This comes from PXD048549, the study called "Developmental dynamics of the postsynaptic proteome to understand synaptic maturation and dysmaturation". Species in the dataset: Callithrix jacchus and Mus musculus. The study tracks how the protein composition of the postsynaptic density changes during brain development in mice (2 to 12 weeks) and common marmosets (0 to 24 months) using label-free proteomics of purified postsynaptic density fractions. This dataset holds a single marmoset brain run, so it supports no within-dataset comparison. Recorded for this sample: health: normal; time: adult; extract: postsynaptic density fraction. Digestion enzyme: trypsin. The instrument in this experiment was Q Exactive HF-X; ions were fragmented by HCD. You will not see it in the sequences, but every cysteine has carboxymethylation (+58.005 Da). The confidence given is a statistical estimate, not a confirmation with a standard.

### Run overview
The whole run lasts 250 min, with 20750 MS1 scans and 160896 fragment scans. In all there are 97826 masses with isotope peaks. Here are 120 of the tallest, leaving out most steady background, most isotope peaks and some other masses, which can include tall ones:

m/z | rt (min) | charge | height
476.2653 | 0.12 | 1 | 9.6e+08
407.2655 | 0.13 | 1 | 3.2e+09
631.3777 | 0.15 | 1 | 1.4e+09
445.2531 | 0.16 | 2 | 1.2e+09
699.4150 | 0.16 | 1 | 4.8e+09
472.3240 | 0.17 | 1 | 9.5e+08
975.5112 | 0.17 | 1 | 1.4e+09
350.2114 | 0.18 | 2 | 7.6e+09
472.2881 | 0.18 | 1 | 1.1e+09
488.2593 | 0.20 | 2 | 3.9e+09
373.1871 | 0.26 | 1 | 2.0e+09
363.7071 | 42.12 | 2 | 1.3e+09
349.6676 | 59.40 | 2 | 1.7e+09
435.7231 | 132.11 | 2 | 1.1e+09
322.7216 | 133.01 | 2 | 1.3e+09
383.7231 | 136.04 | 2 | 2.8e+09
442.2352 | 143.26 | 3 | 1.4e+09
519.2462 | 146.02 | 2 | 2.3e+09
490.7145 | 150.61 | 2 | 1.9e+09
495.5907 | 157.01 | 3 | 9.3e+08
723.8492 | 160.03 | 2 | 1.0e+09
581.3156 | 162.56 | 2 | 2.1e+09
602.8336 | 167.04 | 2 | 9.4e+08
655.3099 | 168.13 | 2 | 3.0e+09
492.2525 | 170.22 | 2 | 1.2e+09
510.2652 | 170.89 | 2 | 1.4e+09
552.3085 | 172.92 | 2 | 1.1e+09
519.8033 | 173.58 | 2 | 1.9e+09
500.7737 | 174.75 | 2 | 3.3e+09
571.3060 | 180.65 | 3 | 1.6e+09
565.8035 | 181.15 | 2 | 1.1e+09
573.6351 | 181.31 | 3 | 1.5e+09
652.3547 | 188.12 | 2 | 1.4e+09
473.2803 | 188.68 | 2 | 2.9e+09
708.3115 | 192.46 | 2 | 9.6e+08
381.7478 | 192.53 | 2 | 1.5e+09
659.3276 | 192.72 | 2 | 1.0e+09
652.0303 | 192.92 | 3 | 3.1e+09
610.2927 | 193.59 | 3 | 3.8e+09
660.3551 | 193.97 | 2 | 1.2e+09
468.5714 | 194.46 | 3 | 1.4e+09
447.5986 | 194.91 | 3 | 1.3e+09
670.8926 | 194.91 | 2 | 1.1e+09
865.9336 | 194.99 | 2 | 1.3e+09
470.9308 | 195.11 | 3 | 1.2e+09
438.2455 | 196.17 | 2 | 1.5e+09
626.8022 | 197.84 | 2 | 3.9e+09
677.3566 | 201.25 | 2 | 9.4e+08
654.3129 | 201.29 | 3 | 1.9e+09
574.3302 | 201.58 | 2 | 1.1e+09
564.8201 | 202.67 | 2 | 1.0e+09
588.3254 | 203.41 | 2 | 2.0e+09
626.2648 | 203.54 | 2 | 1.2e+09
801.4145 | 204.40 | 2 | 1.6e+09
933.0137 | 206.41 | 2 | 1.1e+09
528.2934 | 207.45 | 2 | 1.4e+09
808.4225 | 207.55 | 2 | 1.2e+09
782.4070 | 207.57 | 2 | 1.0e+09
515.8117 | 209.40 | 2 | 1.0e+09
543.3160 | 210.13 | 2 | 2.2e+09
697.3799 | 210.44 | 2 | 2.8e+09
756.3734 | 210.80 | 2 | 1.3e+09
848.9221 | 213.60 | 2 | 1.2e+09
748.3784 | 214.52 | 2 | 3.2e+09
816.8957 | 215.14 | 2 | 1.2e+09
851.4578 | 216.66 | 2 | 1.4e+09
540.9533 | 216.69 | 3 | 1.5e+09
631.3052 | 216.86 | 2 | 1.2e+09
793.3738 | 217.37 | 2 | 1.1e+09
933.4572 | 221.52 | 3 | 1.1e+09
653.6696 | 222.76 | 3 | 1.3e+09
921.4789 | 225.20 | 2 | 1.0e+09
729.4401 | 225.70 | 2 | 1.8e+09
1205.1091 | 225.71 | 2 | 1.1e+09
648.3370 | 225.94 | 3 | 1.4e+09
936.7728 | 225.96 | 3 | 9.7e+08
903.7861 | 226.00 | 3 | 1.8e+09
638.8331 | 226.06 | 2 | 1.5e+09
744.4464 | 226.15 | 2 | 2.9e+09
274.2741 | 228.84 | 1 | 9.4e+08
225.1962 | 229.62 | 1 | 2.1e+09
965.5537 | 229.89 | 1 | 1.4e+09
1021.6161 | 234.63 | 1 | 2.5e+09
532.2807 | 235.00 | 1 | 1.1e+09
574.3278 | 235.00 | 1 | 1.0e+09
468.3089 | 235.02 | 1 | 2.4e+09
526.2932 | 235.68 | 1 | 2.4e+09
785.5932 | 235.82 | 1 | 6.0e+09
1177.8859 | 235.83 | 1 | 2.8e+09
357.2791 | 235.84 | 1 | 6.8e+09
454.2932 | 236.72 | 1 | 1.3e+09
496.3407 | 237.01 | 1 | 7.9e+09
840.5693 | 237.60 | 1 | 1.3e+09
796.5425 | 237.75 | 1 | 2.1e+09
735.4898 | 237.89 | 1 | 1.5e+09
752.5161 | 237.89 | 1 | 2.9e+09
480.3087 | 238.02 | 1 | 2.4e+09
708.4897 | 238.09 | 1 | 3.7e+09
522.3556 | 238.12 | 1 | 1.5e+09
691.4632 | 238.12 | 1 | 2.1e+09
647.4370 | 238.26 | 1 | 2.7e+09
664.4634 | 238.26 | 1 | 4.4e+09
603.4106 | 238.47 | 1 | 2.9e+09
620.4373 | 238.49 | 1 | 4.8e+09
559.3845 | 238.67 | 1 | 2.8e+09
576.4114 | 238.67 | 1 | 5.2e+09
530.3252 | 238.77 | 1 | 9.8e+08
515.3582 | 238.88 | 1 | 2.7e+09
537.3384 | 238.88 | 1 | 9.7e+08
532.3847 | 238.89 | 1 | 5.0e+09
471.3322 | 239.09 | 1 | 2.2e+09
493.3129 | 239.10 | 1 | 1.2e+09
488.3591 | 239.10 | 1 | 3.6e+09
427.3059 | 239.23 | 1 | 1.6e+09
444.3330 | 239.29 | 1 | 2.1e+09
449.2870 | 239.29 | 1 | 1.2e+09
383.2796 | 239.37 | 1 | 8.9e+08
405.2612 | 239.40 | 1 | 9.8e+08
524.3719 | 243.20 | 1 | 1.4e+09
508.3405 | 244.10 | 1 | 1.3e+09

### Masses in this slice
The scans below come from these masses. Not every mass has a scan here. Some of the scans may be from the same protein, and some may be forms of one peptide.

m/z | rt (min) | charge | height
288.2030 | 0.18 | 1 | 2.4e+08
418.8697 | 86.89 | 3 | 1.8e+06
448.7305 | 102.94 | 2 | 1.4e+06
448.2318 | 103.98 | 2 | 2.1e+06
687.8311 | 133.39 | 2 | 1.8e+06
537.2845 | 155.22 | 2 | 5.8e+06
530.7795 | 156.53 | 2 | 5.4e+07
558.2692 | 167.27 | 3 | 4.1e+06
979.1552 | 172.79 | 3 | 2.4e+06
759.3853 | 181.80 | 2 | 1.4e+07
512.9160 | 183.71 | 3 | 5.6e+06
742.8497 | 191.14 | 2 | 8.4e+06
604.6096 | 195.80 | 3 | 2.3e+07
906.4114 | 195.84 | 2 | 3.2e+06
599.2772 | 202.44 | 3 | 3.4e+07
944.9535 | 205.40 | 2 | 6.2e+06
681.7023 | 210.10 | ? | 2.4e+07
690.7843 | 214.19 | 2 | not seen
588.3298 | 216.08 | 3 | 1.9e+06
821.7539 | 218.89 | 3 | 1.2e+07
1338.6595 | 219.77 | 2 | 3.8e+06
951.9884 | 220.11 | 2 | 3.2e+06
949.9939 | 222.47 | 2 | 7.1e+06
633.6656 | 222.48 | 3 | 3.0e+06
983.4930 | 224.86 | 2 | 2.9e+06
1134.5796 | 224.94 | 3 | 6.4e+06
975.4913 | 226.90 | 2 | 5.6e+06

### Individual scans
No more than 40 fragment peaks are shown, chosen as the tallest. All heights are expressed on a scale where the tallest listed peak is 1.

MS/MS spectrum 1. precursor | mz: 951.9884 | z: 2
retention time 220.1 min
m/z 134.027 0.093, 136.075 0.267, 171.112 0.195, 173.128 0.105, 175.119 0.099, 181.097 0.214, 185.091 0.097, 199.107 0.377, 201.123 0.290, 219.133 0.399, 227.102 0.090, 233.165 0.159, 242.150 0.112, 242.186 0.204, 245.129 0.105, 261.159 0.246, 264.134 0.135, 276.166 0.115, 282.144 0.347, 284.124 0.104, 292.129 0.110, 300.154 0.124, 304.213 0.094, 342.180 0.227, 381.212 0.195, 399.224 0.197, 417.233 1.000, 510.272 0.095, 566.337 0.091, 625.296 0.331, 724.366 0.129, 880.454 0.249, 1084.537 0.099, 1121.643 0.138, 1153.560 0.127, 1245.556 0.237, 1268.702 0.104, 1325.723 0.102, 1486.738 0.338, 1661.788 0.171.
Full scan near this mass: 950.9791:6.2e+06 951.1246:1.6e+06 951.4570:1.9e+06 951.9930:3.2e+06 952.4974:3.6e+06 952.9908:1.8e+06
Explained peaks: y2 219.133, y4 417.233, y16 1661.788, b2 242.186, b11 1121.643, b12 1268.702, b13 1325.723, b14 1486.738, y2-H2O 201.123, y4-H2O 399.224, b5-NH3 566.337, PTT-H2O internal 282.144, PAD internal 284.124, PTT internal 300.154, PPF internal 342.180, PPFPA internal 510.272, PPFPAD internal 625.296
Peptide: LKPPFPADVGVFGCPTTV - 0.90
From: NADH dehydrogenase [ubiquinone] flavoprotein 1, mitochondrial (NDUFV1, A0A8I3WAK6)

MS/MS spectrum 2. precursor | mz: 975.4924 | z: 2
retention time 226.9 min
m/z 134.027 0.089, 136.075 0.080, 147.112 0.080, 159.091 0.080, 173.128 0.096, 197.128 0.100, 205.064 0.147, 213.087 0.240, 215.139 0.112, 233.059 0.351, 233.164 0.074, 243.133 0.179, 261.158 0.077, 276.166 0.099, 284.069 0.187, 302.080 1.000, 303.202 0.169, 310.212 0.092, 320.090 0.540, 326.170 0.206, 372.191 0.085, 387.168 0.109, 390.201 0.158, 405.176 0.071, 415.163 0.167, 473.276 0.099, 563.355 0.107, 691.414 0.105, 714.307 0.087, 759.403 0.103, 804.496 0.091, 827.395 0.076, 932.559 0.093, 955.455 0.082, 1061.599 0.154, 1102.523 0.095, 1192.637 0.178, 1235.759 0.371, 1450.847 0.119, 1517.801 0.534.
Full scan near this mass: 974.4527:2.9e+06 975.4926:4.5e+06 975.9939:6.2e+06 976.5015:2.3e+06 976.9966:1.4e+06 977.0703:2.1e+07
Explained peaks: y1 147.112, y3 303.202, y5 563.355, y6 691.414, y7 804.496, y8 932.559, y9 1061.599, y10 1192.637, y13 1517.801, y13++ 759.403, b2 233.059, b3 320.090, b3-H2O 302.080, b4-H2O 415.163, a1 134.027, a2 205.064, PD internal 213.087, FI-CO internal 233.164, FI internal 261.158, IPD internal 326.170, PDIMEQ internal 714.307
Peptide: CASIPDIMEQLQFIGVK - 0.99
From: DBH-like monooxygenase protein 1 (MOXD1, B0KWA2)

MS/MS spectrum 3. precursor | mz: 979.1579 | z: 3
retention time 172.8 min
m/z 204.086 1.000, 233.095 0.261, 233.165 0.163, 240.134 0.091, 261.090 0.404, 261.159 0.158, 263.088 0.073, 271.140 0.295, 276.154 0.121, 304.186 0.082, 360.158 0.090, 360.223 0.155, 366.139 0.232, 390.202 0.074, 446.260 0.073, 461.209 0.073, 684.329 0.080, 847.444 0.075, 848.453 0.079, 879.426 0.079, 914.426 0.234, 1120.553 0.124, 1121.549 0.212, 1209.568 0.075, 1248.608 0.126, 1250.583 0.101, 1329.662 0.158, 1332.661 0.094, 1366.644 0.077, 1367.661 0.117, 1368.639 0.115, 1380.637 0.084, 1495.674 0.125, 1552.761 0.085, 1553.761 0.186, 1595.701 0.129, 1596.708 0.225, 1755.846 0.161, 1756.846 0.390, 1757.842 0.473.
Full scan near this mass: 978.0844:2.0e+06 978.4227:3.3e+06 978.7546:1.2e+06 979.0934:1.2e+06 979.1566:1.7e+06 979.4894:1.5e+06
Explained peaks: y2 276.154, y4 446.260, y15 1552.761, b3 271.140
Peptide: AQAPAPPAEEPKPVEAPAAHSDQTVAVKE - 0.40

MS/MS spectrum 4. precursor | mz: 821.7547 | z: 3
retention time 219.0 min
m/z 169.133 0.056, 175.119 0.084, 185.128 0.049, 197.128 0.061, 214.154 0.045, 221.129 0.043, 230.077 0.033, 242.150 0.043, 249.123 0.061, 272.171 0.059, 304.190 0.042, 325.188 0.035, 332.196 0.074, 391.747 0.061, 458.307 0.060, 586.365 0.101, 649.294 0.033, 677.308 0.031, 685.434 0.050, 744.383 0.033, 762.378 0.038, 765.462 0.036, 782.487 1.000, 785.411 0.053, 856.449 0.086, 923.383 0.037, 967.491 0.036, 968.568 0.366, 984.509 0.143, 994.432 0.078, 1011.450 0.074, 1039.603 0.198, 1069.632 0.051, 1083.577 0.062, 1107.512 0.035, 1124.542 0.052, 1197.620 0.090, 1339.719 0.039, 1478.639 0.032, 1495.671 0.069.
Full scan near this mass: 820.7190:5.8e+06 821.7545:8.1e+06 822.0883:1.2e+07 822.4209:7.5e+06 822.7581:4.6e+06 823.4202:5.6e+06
Explained peaks: y1 175.119, y4 458.307, y5 586.365, y6 685.434, y7 782.487, y7++ 391.747, y8 968.568, y9 1039.603, y13 1339.719, b2 242.150, b9 1011.450, b10 1124.542, b13++ 677.308, b15 1495.671, y7-NH3 765.462, b6-NH3 649.294, b7-NH3 762.378, b8-NH3 923.383, b9-NH3 994.432, b10-NH3 1107.512, a2 214.154, PV-CO internal 169.133, PV internal 197.128, GDG internal 230.077, PVQ internal 325.188
Peptide: QIEGHTICALGDGAAWPVQGLIR - 0.99
From: NADH dehydrogenase [ubiquinone] flavoprotein 1, mitochondrial (NDUFV1, A0A8I3WAK6)
Probable co-eluting peptide: LAFLNVQAAEEALPR/2 at m/z 821.45, with b2 185.128, y2 272.171, b3 332.196, y7 785.411, y8 856.449, y9 984.509, y10 1083.577, y11 1197.620

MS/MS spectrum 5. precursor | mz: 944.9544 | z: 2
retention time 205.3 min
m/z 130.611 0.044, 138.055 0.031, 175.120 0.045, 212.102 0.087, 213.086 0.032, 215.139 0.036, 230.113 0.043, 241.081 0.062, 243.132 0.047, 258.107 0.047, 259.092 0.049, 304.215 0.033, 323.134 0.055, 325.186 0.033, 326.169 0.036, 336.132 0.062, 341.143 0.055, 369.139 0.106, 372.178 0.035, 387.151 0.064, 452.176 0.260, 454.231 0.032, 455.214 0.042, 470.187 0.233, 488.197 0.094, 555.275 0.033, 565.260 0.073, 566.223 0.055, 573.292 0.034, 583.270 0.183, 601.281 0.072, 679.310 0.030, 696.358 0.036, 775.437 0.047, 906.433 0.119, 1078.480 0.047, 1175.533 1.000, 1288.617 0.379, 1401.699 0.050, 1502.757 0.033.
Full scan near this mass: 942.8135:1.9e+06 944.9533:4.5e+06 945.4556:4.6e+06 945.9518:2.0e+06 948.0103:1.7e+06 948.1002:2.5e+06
Explained peaks: y1 175.120, y2 336.132, y4 566.223, y5 679.310, y7 906.433, y9 1078.480, y10 1175.533, y11 1288.617, y12 1401.699, y13 1502.757, b2 259.092, b3 387.151, b4 488.197, b5 601.281, b2-H2O 241.081, b3-H2O 369.139, b4-H2O 470.187, b5-H2O 583.270, b6-H2O 696.358, QT-H2O internal 212.102, TI internal 215.139, QT internal 230.113, EQ internal 258.107
Peptide: EEQTILPGDNLITECR - 0.99
From: DBH-like monooxygenase protein 1 (MOXD1, B0KWA2)

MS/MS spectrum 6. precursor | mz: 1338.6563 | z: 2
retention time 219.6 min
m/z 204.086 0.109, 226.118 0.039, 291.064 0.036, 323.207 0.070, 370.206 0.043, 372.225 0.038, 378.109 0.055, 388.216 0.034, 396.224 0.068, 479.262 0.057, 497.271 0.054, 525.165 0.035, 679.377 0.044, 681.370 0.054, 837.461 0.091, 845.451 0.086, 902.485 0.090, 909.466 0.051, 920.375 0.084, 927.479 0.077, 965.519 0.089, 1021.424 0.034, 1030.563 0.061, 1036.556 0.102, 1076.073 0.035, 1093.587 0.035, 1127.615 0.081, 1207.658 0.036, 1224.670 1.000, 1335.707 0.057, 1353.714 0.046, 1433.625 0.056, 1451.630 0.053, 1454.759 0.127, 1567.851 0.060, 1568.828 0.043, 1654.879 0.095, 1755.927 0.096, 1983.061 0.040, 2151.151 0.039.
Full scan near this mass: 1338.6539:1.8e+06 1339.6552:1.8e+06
Explained peaks: y4 388.216, y9 845.451, y11 1030.563, y12 1127.615, y13 1224.670, y14 1353.714, y15 1454.759, y16 1567.851, y17 1654.879, y18 1755.927, y21 1983.061, y23 2151.151, y23++ 1076.073, b4 525.165, b9 920.375, b10 1021.424, b14 1451.630, y4-H2O 370.206, y13-NH3 1207.658, y14-H2O 1335.707, b3-H2O 378.109, b14-H2O 1433.625, PAG internal 226.118, CE internal 291.064, PPK internal 323.207, PAGGL internal 396.224, PAGGLT internal 497.271
Peptide: FSCEPAGGLTSLTEPPKGPGFGVQAGL at M+1 - 0.99
From: NADH dehydrogenase [ubiquinone] flavoprotein 2, mitochondrial (NDUFV2, F7C7K1)

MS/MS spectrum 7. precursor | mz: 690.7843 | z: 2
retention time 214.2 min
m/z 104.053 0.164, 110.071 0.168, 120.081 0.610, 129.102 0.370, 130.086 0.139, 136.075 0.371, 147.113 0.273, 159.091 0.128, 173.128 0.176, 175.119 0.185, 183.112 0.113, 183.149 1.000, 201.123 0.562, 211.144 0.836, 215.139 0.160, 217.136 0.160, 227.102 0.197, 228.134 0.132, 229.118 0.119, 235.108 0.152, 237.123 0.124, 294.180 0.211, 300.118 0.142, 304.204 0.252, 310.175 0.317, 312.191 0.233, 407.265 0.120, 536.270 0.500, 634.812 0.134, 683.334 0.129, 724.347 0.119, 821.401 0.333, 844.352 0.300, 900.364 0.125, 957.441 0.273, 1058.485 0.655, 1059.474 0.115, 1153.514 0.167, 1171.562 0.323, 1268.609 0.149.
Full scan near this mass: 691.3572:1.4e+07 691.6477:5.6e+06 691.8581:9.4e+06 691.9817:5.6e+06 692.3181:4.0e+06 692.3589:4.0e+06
Explained peaks: y1 147.113, y2 294.180, y6 900.364, y1-H2O 129.102, y1-NH3 130.086, b3-H2O 300.118, Imm-M 104.053, Imm-F 120.081, Imm-Y 136.075, Imm-W 159.091
Peptide: DTTYWCQMFK - 0.90
From: DBH-like monooxygenase protein 1 (MOXD1, B0KWA2)
Probable co-eluting peptide: IPLTICFPEYK/2 at m/z 691.36, with b2 211.144, y2 310.175, y4 536.270, y6 844.352, y7 957.441, y8 1058.485

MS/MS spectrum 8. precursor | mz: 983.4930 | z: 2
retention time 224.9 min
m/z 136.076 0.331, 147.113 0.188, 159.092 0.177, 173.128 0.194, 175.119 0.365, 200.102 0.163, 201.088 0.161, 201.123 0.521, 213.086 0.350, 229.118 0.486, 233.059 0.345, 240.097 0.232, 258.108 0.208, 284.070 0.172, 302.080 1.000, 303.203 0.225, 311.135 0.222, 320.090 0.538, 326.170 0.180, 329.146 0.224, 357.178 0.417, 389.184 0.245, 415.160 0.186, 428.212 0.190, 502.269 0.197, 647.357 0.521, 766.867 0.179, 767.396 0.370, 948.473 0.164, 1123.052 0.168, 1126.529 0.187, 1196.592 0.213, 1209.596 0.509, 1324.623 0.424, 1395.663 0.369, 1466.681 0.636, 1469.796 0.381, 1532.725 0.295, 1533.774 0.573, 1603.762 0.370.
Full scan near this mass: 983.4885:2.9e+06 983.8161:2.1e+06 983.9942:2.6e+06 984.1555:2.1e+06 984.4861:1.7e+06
Compared with scan 2, the neutral mass is about 16.00 Da heavier. The peaks in common include scan 2's b2, b3, y1 and y3. Moved by the same mass, divided by the ion's charge: that scan's y13 to 1533.774, y13++ to 767.396.
Explained peaks: y1 147.113, y3 303.203, y13 1533.774, y13++ 767.396, b2 233.059, b3 320.090, y13-CH4SO 1469.796, b3-H2O 302.080, b4-H2O 415.160, IPD internal 326.170
Peptide: CASIPDIM(+15.99)EQLQFIGVK - 0.90
From: DBH-like monooxygenase protein 1 (MOXD1, B0KWA2)
Probable co-eluting peptide: VEQAEFSDLNLVAHANGGFSVDMEVLR/3 at m/z 983.15, with y1 175.119, b2 229.118, b3 357.178, b4 428.212, y5 647.357, y11 1209.596

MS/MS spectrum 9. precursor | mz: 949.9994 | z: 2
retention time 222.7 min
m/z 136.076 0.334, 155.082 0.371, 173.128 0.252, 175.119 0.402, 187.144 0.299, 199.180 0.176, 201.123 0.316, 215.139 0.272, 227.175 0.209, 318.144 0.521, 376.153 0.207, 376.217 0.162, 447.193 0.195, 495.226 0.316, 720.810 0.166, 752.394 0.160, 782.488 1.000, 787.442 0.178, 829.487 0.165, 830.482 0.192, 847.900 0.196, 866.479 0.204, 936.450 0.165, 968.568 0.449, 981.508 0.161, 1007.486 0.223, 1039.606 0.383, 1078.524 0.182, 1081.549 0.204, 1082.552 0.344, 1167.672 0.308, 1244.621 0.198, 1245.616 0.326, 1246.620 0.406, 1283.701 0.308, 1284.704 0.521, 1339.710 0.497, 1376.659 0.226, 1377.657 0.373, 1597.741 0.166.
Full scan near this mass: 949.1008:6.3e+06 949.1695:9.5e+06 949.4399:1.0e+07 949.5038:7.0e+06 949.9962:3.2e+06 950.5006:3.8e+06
Relative to scan 4, the neutral mass is about 564.26 Da lighter. Recurring here: that scan's y1, y7, y8, y9 and y13. Moved by the same mass: scan 4's b9 to 447.193 (b4 here).
Explained peaks: y1 175.119, y7 782.488, y8 968.568, y9 1039.606, y11 1167.672, y13 1339.710, b2 215.139, b3 376.153, b4 447.193, a2 187.144
Peptide: TICALGDGAAWPVQGLIR - 0.99
From: NADH dehydrogenase [ubiquinone] flavoprotein 1, mitochondrial (NDUFV1, A0A8I3WAK6)

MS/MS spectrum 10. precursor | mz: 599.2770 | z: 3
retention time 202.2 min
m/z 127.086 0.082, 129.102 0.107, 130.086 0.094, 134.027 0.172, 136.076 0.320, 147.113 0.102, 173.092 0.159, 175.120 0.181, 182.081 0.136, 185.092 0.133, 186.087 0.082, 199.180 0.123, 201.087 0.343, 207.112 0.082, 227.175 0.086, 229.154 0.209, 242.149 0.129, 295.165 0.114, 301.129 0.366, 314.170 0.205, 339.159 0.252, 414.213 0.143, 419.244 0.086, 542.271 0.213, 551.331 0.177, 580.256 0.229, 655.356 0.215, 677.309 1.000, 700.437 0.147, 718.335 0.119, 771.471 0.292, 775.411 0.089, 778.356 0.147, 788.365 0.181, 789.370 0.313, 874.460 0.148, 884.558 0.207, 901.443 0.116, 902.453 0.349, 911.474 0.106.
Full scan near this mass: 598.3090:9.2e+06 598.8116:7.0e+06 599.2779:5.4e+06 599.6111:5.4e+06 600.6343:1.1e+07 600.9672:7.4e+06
Explained peaks: y1 175.120, y3 419.244, y4 580.256, y5 677.309, y5++ 339.159, y6 778.356, b2 301.129, b3 414.213, b4 542.271, b5 655.356, IQ internal 242.149, Imm-Y 136.076
Peptide: YHIQICTTTPCMLR - 0.99
From: NADH dehydrogenase [ubiquinone] flavoprotein 2, mitochondrial (NDUFV2, F7C7K1)

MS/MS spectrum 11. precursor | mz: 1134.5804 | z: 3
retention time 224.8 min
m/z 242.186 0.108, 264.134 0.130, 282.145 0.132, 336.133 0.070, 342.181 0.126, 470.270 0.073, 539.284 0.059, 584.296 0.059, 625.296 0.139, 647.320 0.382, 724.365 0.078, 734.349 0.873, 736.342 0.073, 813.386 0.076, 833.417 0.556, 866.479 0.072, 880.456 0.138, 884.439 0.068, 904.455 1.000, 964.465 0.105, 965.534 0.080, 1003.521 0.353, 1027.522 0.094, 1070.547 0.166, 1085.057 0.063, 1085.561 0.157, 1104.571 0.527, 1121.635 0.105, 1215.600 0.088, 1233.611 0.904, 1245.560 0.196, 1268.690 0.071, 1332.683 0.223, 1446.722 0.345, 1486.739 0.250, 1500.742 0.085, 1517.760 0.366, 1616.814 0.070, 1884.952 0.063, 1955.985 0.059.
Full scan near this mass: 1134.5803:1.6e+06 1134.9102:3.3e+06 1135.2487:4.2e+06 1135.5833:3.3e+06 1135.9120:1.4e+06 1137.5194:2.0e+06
Against scan 1, the neutral mass is about 1498.76 Da heavier. The peaks in common include that scan's b2, b11, b12 and b14.
Explained peaks: y2 336.133, y5 647.320, y6 734.349, y7 833.417, y8 904.455, y9 1003.521, y10 1104.571, y11 1233.611, y12 1332.683, y13 1446.722, y14 1517.760, y15 1616.814, b2 242.186, b8 866.479, b11 1121.635, b12 1268.690, b14 1486.739, b18 1884.952, b19 1955.985, b21++ 1085.057, y11-H2O 1215.600, y14-NH3 1500.742, b17-H2O++ 884.439, PPF internal 342.181, PADVGV internal 539.284, PPFPAD internal 625.296, b21++ 13C 1085.561
Peptide: LKPPFPADVGVFGCPTTVANVETVAVSPTICR - 0.99
From: NADH dehydrogenase [ubiquinone] flavoprotein 1, mitochondrial (NDUFV1, A0A8I3WAK6)

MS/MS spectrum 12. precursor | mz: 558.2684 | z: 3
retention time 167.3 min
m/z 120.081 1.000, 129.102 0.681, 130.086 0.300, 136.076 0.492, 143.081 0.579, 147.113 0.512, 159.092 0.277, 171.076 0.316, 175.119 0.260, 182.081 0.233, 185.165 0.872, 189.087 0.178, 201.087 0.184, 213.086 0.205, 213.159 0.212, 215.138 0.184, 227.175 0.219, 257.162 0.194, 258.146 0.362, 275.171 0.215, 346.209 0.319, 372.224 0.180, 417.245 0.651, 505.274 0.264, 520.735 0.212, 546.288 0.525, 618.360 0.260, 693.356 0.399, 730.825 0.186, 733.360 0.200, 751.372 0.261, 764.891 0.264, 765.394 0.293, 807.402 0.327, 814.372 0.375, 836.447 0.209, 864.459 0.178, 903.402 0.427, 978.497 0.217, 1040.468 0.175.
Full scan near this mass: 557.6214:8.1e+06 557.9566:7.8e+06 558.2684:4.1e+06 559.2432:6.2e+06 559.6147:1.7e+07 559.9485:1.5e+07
Explained peaks: y1 147.113, y4 372.224, y9 903.402, y10 1040.468, y10++ 520.735, y13++ 730.825, b2 213.159, y1-H2O 129.102, y1-NH3 130.086, a2 185.165, Imm-Y 136.076, Imm-W 159.092
Peptide: VIWAYHSEDAEAGPK - 0.90
From: DBH-like monooxygenase protein 1 (MOXD1, B0KWA2)
Probable co-eluting peptide: AATSRYTLNFEAAQK/3 at m/z 557.62, with b2 143.081, y2 275.171, y3 346.209, y4 417.245, y5 546.288, y6 693.356, b7 751.372, y7 807.402, b8 864.459, b9 978.497

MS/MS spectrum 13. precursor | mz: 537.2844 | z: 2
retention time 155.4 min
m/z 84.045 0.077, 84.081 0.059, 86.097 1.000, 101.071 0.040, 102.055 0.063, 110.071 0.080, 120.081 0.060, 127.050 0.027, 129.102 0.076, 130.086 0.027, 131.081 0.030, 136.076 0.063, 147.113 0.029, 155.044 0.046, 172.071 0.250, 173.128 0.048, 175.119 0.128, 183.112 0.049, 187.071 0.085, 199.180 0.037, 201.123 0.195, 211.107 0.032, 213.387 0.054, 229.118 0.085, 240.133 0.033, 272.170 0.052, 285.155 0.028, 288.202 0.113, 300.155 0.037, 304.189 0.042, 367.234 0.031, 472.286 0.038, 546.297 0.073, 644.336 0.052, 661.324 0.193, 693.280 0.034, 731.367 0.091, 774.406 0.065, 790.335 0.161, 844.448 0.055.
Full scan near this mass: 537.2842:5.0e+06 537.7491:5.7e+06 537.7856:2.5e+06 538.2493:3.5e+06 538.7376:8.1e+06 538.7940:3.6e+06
Explained peaks: y1 175.119, y2 288.202, y5 546.297, y6 661.324, y7 774.406, b2 187.071, b3 300.155, a1 102.055, ID-CO internal 201.123, ID internal 229.118, Imm-E-H2O 84.045, Imm-L/I 86.097
Peptide: EGLIDNSGLR - 0.99
From: DBH-like monooxygenase protein 1 (MOXD1, B0KWA2)

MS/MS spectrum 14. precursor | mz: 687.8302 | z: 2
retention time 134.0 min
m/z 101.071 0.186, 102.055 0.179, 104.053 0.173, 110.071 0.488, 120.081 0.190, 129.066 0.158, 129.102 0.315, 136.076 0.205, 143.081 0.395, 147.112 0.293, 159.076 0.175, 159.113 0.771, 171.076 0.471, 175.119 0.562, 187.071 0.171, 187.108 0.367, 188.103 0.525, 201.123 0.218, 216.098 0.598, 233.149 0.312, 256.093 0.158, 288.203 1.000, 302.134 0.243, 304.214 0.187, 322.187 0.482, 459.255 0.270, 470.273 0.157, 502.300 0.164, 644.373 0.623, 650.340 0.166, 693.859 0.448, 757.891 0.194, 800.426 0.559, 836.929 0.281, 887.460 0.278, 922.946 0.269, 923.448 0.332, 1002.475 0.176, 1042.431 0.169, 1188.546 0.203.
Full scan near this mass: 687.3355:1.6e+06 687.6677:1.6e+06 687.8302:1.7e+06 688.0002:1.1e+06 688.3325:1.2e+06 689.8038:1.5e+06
Explained peaks: y1 175.119, y2 288.203, y8 800.426, y9 887.460, y10 1002.475, y12 1188.546, b2 187.108, b3 302.134, a2 159.113, ASG internal 216.098, Imm-E 102.055
Peptide: SVDADSPAEASGLR - 0.99
From: Na(+)/H(+) exchange regulatory cofactor NHE-RF (NHERF1, F7FEW8)

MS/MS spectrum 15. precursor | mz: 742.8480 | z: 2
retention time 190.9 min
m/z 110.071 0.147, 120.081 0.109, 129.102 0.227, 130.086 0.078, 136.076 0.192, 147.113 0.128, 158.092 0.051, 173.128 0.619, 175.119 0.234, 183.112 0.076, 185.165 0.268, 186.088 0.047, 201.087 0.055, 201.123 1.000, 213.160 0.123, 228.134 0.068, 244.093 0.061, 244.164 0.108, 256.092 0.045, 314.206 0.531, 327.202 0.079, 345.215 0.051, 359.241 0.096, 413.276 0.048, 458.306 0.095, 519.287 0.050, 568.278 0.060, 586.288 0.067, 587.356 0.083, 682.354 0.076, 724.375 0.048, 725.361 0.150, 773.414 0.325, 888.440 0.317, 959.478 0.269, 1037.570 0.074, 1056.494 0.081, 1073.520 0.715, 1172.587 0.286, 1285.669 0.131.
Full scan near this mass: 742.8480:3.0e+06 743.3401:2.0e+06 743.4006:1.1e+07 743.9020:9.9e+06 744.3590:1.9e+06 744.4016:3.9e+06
Explained peaks: y1 147.113, y2 244.164, y3 345.215, y4 458.306, b2 228.134, y1-H2O 129.102, y1-NH3 130.086, y3-H2O 327.202, Imm-Y 136.076
Peptide: INDNYYEDLTPK - 0.90
From: NADH dehydrogenase [ubiquinone] flavoprotein 2, mitochondrial (NDUFV2, F7C7K1)

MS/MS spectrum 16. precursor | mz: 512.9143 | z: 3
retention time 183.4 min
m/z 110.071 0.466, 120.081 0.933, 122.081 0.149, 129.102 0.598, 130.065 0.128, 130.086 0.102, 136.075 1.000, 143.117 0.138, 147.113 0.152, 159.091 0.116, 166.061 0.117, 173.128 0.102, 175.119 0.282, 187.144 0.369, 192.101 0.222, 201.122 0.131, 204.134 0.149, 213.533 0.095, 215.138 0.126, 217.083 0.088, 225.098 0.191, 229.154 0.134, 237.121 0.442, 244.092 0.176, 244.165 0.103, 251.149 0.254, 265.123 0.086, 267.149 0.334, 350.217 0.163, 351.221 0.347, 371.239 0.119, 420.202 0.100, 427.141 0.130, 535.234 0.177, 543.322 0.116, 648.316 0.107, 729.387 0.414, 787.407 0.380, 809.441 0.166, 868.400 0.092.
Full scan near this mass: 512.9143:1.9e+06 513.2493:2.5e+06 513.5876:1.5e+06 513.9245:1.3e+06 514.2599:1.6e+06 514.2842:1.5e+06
Explained peaks: y1 147.113, y2 204.134, y4 420.202, y5 535.234, y6 648.316, y1-H2O 129.102, y1-NH3 130.086, a2 237.121, Imm-H 110.071, Imm-Y 136.075, Imm-W 159.091
Peptide: TYSHWTLLDSEGK - 0.99
From: DBH-like monooxygenase protein 1 (MOXD1, B0KWA2)

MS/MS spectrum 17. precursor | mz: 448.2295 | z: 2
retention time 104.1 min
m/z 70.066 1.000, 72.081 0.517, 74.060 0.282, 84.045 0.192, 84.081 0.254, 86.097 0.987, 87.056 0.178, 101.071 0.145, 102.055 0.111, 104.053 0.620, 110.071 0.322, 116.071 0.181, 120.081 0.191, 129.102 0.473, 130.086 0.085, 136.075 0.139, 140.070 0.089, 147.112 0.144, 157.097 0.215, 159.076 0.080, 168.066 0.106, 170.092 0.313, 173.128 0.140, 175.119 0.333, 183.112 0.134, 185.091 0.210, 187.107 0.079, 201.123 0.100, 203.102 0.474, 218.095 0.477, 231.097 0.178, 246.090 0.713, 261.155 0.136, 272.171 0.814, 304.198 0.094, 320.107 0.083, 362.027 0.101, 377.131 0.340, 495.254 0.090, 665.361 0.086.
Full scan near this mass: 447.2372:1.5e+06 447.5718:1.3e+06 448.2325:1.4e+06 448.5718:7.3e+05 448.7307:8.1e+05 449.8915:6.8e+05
Explained peaks: y1 147.112, y2 261.155, y4 495.254, y6 665.361, b2 231.097, y1-H2O 129.102, y1-NH3 130.086, a1 74.060, a2 203.102, Imm-E-H2O 84.045, Imm-K-NH3 84.081, Imm-L/I 86.097, Imm-N 87.056, Imm-E 102.055, Imm-F 120.081
Peptide: TEGLSFNK - 0.99
From: DBH-like monooxygenase protein 1 (MOXD1, B0KWA2)

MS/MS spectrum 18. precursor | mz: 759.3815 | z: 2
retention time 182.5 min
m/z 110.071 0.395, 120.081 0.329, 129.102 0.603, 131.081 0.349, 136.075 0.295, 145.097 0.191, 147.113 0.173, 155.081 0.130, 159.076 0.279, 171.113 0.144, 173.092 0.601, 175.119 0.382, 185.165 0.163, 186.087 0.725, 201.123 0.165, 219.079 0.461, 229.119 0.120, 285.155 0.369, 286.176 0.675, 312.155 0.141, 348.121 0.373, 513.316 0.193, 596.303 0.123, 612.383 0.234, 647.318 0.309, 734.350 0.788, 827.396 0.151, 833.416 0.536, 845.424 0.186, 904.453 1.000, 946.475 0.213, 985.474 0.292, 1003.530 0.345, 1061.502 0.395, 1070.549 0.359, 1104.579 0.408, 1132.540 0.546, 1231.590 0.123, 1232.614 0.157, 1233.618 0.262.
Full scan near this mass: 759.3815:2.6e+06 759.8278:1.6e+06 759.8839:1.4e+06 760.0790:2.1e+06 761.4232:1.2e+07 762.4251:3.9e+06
Compared with scan 11, this peptide measures about 1883.97 Da lighter. Recurring here: scan 11's y5, y6, y7, y8, y9, y10 and y11.
Explained peaks: y1 175.119, y5 647.318, y6 734.350, y7 833.416, y8 904.453, y9 1003.530, y10 1104.579, y11 1233.618, b2 186.087, b3 285.155, b6-H2O 596.303
Peptide: ANVETVAVSPTICR - 0.99
From: NADH dehydrogenase [ubiquinone] flavoprotein 1, mitochondrial (NDUFV1, A0A8I3WAK6)

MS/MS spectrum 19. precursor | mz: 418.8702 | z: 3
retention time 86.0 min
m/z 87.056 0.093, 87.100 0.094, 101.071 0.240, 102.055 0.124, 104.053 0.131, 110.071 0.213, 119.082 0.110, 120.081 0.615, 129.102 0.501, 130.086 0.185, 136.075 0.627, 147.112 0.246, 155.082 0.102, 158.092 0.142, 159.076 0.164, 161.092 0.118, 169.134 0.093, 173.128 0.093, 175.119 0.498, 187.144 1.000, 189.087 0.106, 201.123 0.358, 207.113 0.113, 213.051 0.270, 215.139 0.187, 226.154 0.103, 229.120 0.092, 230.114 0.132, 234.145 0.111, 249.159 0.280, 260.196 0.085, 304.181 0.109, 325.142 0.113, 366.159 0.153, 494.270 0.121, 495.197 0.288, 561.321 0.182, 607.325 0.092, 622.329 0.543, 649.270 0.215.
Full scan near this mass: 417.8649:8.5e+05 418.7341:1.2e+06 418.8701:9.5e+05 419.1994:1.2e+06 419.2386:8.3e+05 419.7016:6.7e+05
Explained peaks: y1 175.119, b2 189.087, y1-NH3 158.092, a2 161.092, Imm-E 102.055, Imm-F 120.081
Peptide: TSFGSLKDEDR - 0.25
From: NADH dehydrogenase [ubiquinone] flavoprotein 1, mitochondrial (NDUFV1, A0A8I3WAK6), if the peptide is right

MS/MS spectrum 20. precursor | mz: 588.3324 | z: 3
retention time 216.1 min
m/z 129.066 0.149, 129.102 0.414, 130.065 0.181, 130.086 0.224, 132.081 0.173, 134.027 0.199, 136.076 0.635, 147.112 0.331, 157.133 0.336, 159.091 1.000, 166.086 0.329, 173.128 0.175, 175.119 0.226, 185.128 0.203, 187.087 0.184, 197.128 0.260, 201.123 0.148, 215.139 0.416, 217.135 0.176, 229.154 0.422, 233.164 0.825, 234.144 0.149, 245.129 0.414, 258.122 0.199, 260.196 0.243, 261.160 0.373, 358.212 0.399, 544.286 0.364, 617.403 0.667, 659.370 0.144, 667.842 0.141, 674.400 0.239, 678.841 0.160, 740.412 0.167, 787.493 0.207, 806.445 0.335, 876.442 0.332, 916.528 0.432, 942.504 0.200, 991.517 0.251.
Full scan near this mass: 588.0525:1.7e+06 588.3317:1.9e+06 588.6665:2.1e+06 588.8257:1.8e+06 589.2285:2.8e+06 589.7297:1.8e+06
Explained peaks: y1 147.112, y2 260.196, y5 617.403, y1-H2O 129.102, y1-NH3 130.086, b4-H2O 544.286, b6-H2O 740.412, b8-H2O 942.504, a2 215.139, PFI internal 358.212, Imm-Y 136.076, Imm-W 159.091
Peptide: EIYRPVTTWPFIIK - 0.60
From: DBH-like monooxygenase protein 1 (MOXD1, B0KWA2), if the peptide is right

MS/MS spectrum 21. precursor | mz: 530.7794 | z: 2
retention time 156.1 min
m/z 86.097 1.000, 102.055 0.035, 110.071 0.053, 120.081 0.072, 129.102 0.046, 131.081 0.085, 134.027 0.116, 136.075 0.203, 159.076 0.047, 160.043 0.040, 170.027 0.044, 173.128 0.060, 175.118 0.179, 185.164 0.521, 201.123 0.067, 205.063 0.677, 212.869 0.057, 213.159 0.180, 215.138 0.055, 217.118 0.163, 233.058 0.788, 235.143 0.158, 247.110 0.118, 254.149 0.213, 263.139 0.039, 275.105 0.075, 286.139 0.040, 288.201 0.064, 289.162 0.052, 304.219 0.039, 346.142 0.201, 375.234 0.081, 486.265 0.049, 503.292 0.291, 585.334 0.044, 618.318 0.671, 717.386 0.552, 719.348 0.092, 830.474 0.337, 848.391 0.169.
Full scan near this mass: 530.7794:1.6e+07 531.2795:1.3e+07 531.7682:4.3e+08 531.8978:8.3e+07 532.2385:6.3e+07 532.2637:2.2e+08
Explained peaks: y1 175.118, y3 289.162, y7 719.348, y8 848.391, b2 213.159, a2 185.164, VEG internal 286.139, Imm-L/I 86.097, Imm-E 102.055
Peptide: LVEGCLVGGR - 0.90
From: NADH dehydrogenase [ubiquinone] flavoprotein 1, mitochondrial (NDUFV1, A0A8I3WAK6)

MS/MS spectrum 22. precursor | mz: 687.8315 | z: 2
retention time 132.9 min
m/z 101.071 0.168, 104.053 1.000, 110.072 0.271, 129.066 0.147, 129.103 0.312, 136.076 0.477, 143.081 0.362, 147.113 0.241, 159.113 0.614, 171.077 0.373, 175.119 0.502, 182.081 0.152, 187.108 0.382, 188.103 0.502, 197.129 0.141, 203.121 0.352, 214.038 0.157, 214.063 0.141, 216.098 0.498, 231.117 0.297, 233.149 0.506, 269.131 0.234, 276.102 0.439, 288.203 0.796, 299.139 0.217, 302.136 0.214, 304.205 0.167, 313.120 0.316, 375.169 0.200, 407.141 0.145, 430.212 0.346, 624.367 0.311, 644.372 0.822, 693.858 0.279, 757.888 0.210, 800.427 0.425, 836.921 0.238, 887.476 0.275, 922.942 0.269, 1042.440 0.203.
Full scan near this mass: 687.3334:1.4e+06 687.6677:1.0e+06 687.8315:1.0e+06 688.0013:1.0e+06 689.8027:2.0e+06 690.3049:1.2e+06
The same precursor as scan 14. Shared peaks include that scan's b2, b3, y1, y2 and y8.
Explained peaks: y1 175.119, y2 288.203, y8 800.427, b2 187.108, b3 302.136, a2 159.113, ASG internal 216.098
Peptide: SVDADSPAEASGLR - 0.90
From: Na(+)/H(+) exchange regulatory cofactor NHE-RF (NHERF1, F7FEW8)

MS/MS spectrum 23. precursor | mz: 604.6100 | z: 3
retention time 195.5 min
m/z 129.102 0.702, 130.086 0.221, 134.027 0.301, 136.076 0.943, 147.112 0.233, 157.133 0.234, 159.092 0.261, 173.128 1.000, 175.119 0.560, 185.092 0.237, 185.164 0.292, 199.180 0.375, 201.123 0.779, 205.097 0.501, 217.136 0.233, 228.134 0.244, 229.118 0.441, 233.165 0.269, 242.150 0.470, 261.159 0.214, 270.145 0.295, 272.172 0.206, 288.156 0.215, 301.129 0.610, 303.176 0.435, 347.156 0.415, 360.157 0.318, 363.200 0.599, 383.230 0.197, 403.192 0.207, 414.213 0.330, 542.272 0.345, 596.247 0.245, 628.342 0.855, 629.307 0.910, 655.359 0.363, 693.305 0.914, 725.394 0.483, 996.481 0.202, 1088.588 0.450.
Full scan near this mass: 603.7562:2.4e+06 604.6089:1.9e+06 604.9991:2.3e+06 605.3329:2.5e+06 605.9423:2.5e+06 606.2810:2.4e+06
Against scan 10, the neutral mass is about 16.00 Da heavier. Shared peaks include that scan's b2, b3, b4, b5 and y1. Shifted by that mass, divided by the ion's charge: scan 10's y4 to 596.247, y5 to 693.305, y5++ to 347.156.
Explained peaks: y1 175.119, y4 596.247, y5 693.305, y5++ 347.156, b2 301.129, b3 414.213, b4 542.272, b5 655.359, y5-CH4SO 629.307, Imm-Y 136.076
Peptide: YHIQICTTTPCM(+15.99)LR - 0.99
From: NADH dehydrogenase [ubiquinone] flavoprotein 2, mitochondrial (NDUFV2, F7C7K1)

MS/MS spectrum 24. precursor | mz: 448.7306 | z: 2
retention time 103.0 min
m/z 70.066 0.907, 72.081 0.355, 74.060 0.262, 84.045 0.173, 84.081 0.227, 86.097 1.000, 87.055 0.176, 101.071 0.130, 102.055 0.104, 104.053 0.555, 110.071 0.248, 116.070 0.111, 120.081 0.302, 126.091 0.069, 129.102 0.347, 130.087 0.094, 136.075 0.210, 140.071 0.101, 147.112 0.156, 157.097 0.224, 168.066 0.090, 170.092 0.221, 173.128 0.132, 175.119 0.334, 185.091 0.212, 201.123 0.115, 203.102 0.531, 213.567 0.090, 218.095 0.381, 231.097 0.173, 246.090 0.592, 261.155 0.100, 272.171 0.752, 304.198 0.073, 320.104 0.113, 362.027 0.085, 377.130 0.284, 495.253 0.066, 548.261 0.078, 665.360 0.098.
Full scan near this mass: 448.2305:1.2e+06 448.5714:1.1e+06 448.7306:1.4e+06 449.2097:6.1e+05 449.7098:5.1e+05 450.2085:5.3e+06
Explained peaks: y1 147.112, y2 261.155, y4 495.253, y6 665.360, b2 231.097, y1-H2O 129.102, y1-NH3 130.087, a1 74.060, a2 203.102, Imm-E-H2O 84.045, Imm-K-NH3 84.081, Imm-L/I 86.097, Imm-N 87.055, Imm-E 102.055, Imm-F 120.081
Peptide: TEGLSFNK at M+1 - 0.70
From: DBH-like monooxygenase protein 1 (MOXD1, B0KWA2), if the peptide is right

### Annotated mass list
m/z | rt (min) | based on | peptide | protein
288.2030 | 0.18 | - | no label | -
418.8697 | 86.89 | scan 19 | TSFGSLKDEDR (only a guess) | NDUFV1, if the peptide is right
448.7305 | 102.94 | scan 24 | TEGLSFNK at M+1 (uncertain) | MOXD1, if the peptide is right
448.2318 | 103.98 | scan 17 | TEGLSFNK | MOXD1
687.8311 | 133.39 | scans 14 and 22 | SVDADSPAEASGLR | NHERF1
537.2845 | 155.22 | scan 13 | EGLIDNSGLR | MOXD1
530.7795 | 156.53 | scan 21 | LVEGCLVGGR | NDUFV1
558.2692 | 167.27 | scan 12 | VIWAYHSEDAEAGPK | MOXD1
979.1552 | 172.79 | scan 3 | AQAPAPPAEEPKPVEAPAAHSDQTVAVKE (only a guess) | -
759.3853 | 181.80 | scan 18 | ANVETVAVSPTICR | NDUFV1
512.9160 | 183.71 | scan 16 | TYSHWTLLDSEGK | MOXD1
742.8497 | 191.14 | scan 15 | INDNYYEDLTPK | NDUFV2
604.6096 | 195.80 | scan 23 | YHIQICTTTPCM(+15.99)LR | NDUFV2
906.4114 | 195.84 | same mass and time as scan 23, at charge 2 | YHIQICTTTPCM(+15.99)LR | NDUFV2
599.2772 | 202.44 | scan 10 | YHIQICTTTPCMLR | NDUFV2
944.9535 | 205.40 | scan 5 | EEQTILPGDNLITECR | MOXD1
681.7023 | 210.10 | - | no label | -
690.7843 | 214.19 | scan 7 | DTTYWCQMFK | MOXD1
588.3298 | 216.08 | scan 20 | EIYRPVTTWPFIIK (uncertain) | MOXD1, if the peptide is right
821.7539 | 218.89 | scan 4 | QIEGHTICALGDGAAWPVQGLIR | NDUFV1
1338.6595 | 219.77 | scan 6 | FSCEPAGGLTSLTEPPKGPGFGVQAGL at M+1 | NDUFV2
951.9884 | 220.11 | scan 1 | LKPPFPADVGVFGCPTTV | NDUFV1
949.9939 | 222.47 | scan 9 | TICALGDGAAWPVQGLIR | NDUFV1
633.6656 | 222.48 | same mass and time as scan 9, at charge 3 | TICALGDGAAWPVQGLIR | NDUFV1
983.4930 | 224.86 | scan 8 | CASIPDIM(+15.99)EQLQFIGVK | MOXD1
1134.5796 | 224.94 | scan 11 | LKPPFPADVGVFGCPTTVANVETVAVSPTICR | NDUFV1
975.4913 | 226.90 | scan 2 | CASIPDIMEQLQFIGVK | MOXD1

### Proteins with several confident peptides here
- Scans 1, 4, 9, 11, 18 and 21: 6 peptides of NADH dehydrogenase [ubiquinone] flavoprotein 1, mitochondrial (NDUFV1, A0A8I3WAK6). These scans cover residues 127-136, 214-245 and 407-429 of its 453 residues. Scan 19 may belong here too.
- Scans 2, 5, 7, 8, 12, 13, 16 and 17: 7 peptides of DBH-like monooxygenase protein 1 (MOXD1, B0KWA2). These scans cover residues 24-36, 143-157, 199-208, 314-323, 428-443, 479-495 and 531-538 of its 612 residues. Scans 20 and 24 may belong here too.
- Scans 6, 10, 15 and 23: 3 peptides of NADH dehydrogenase [ubiquinone] flavoprotein 2, mitochondrial (NDUFV2, F7C7K1). These scans cover residues 134-147, 192-203 and 227-253 of its 253 residues.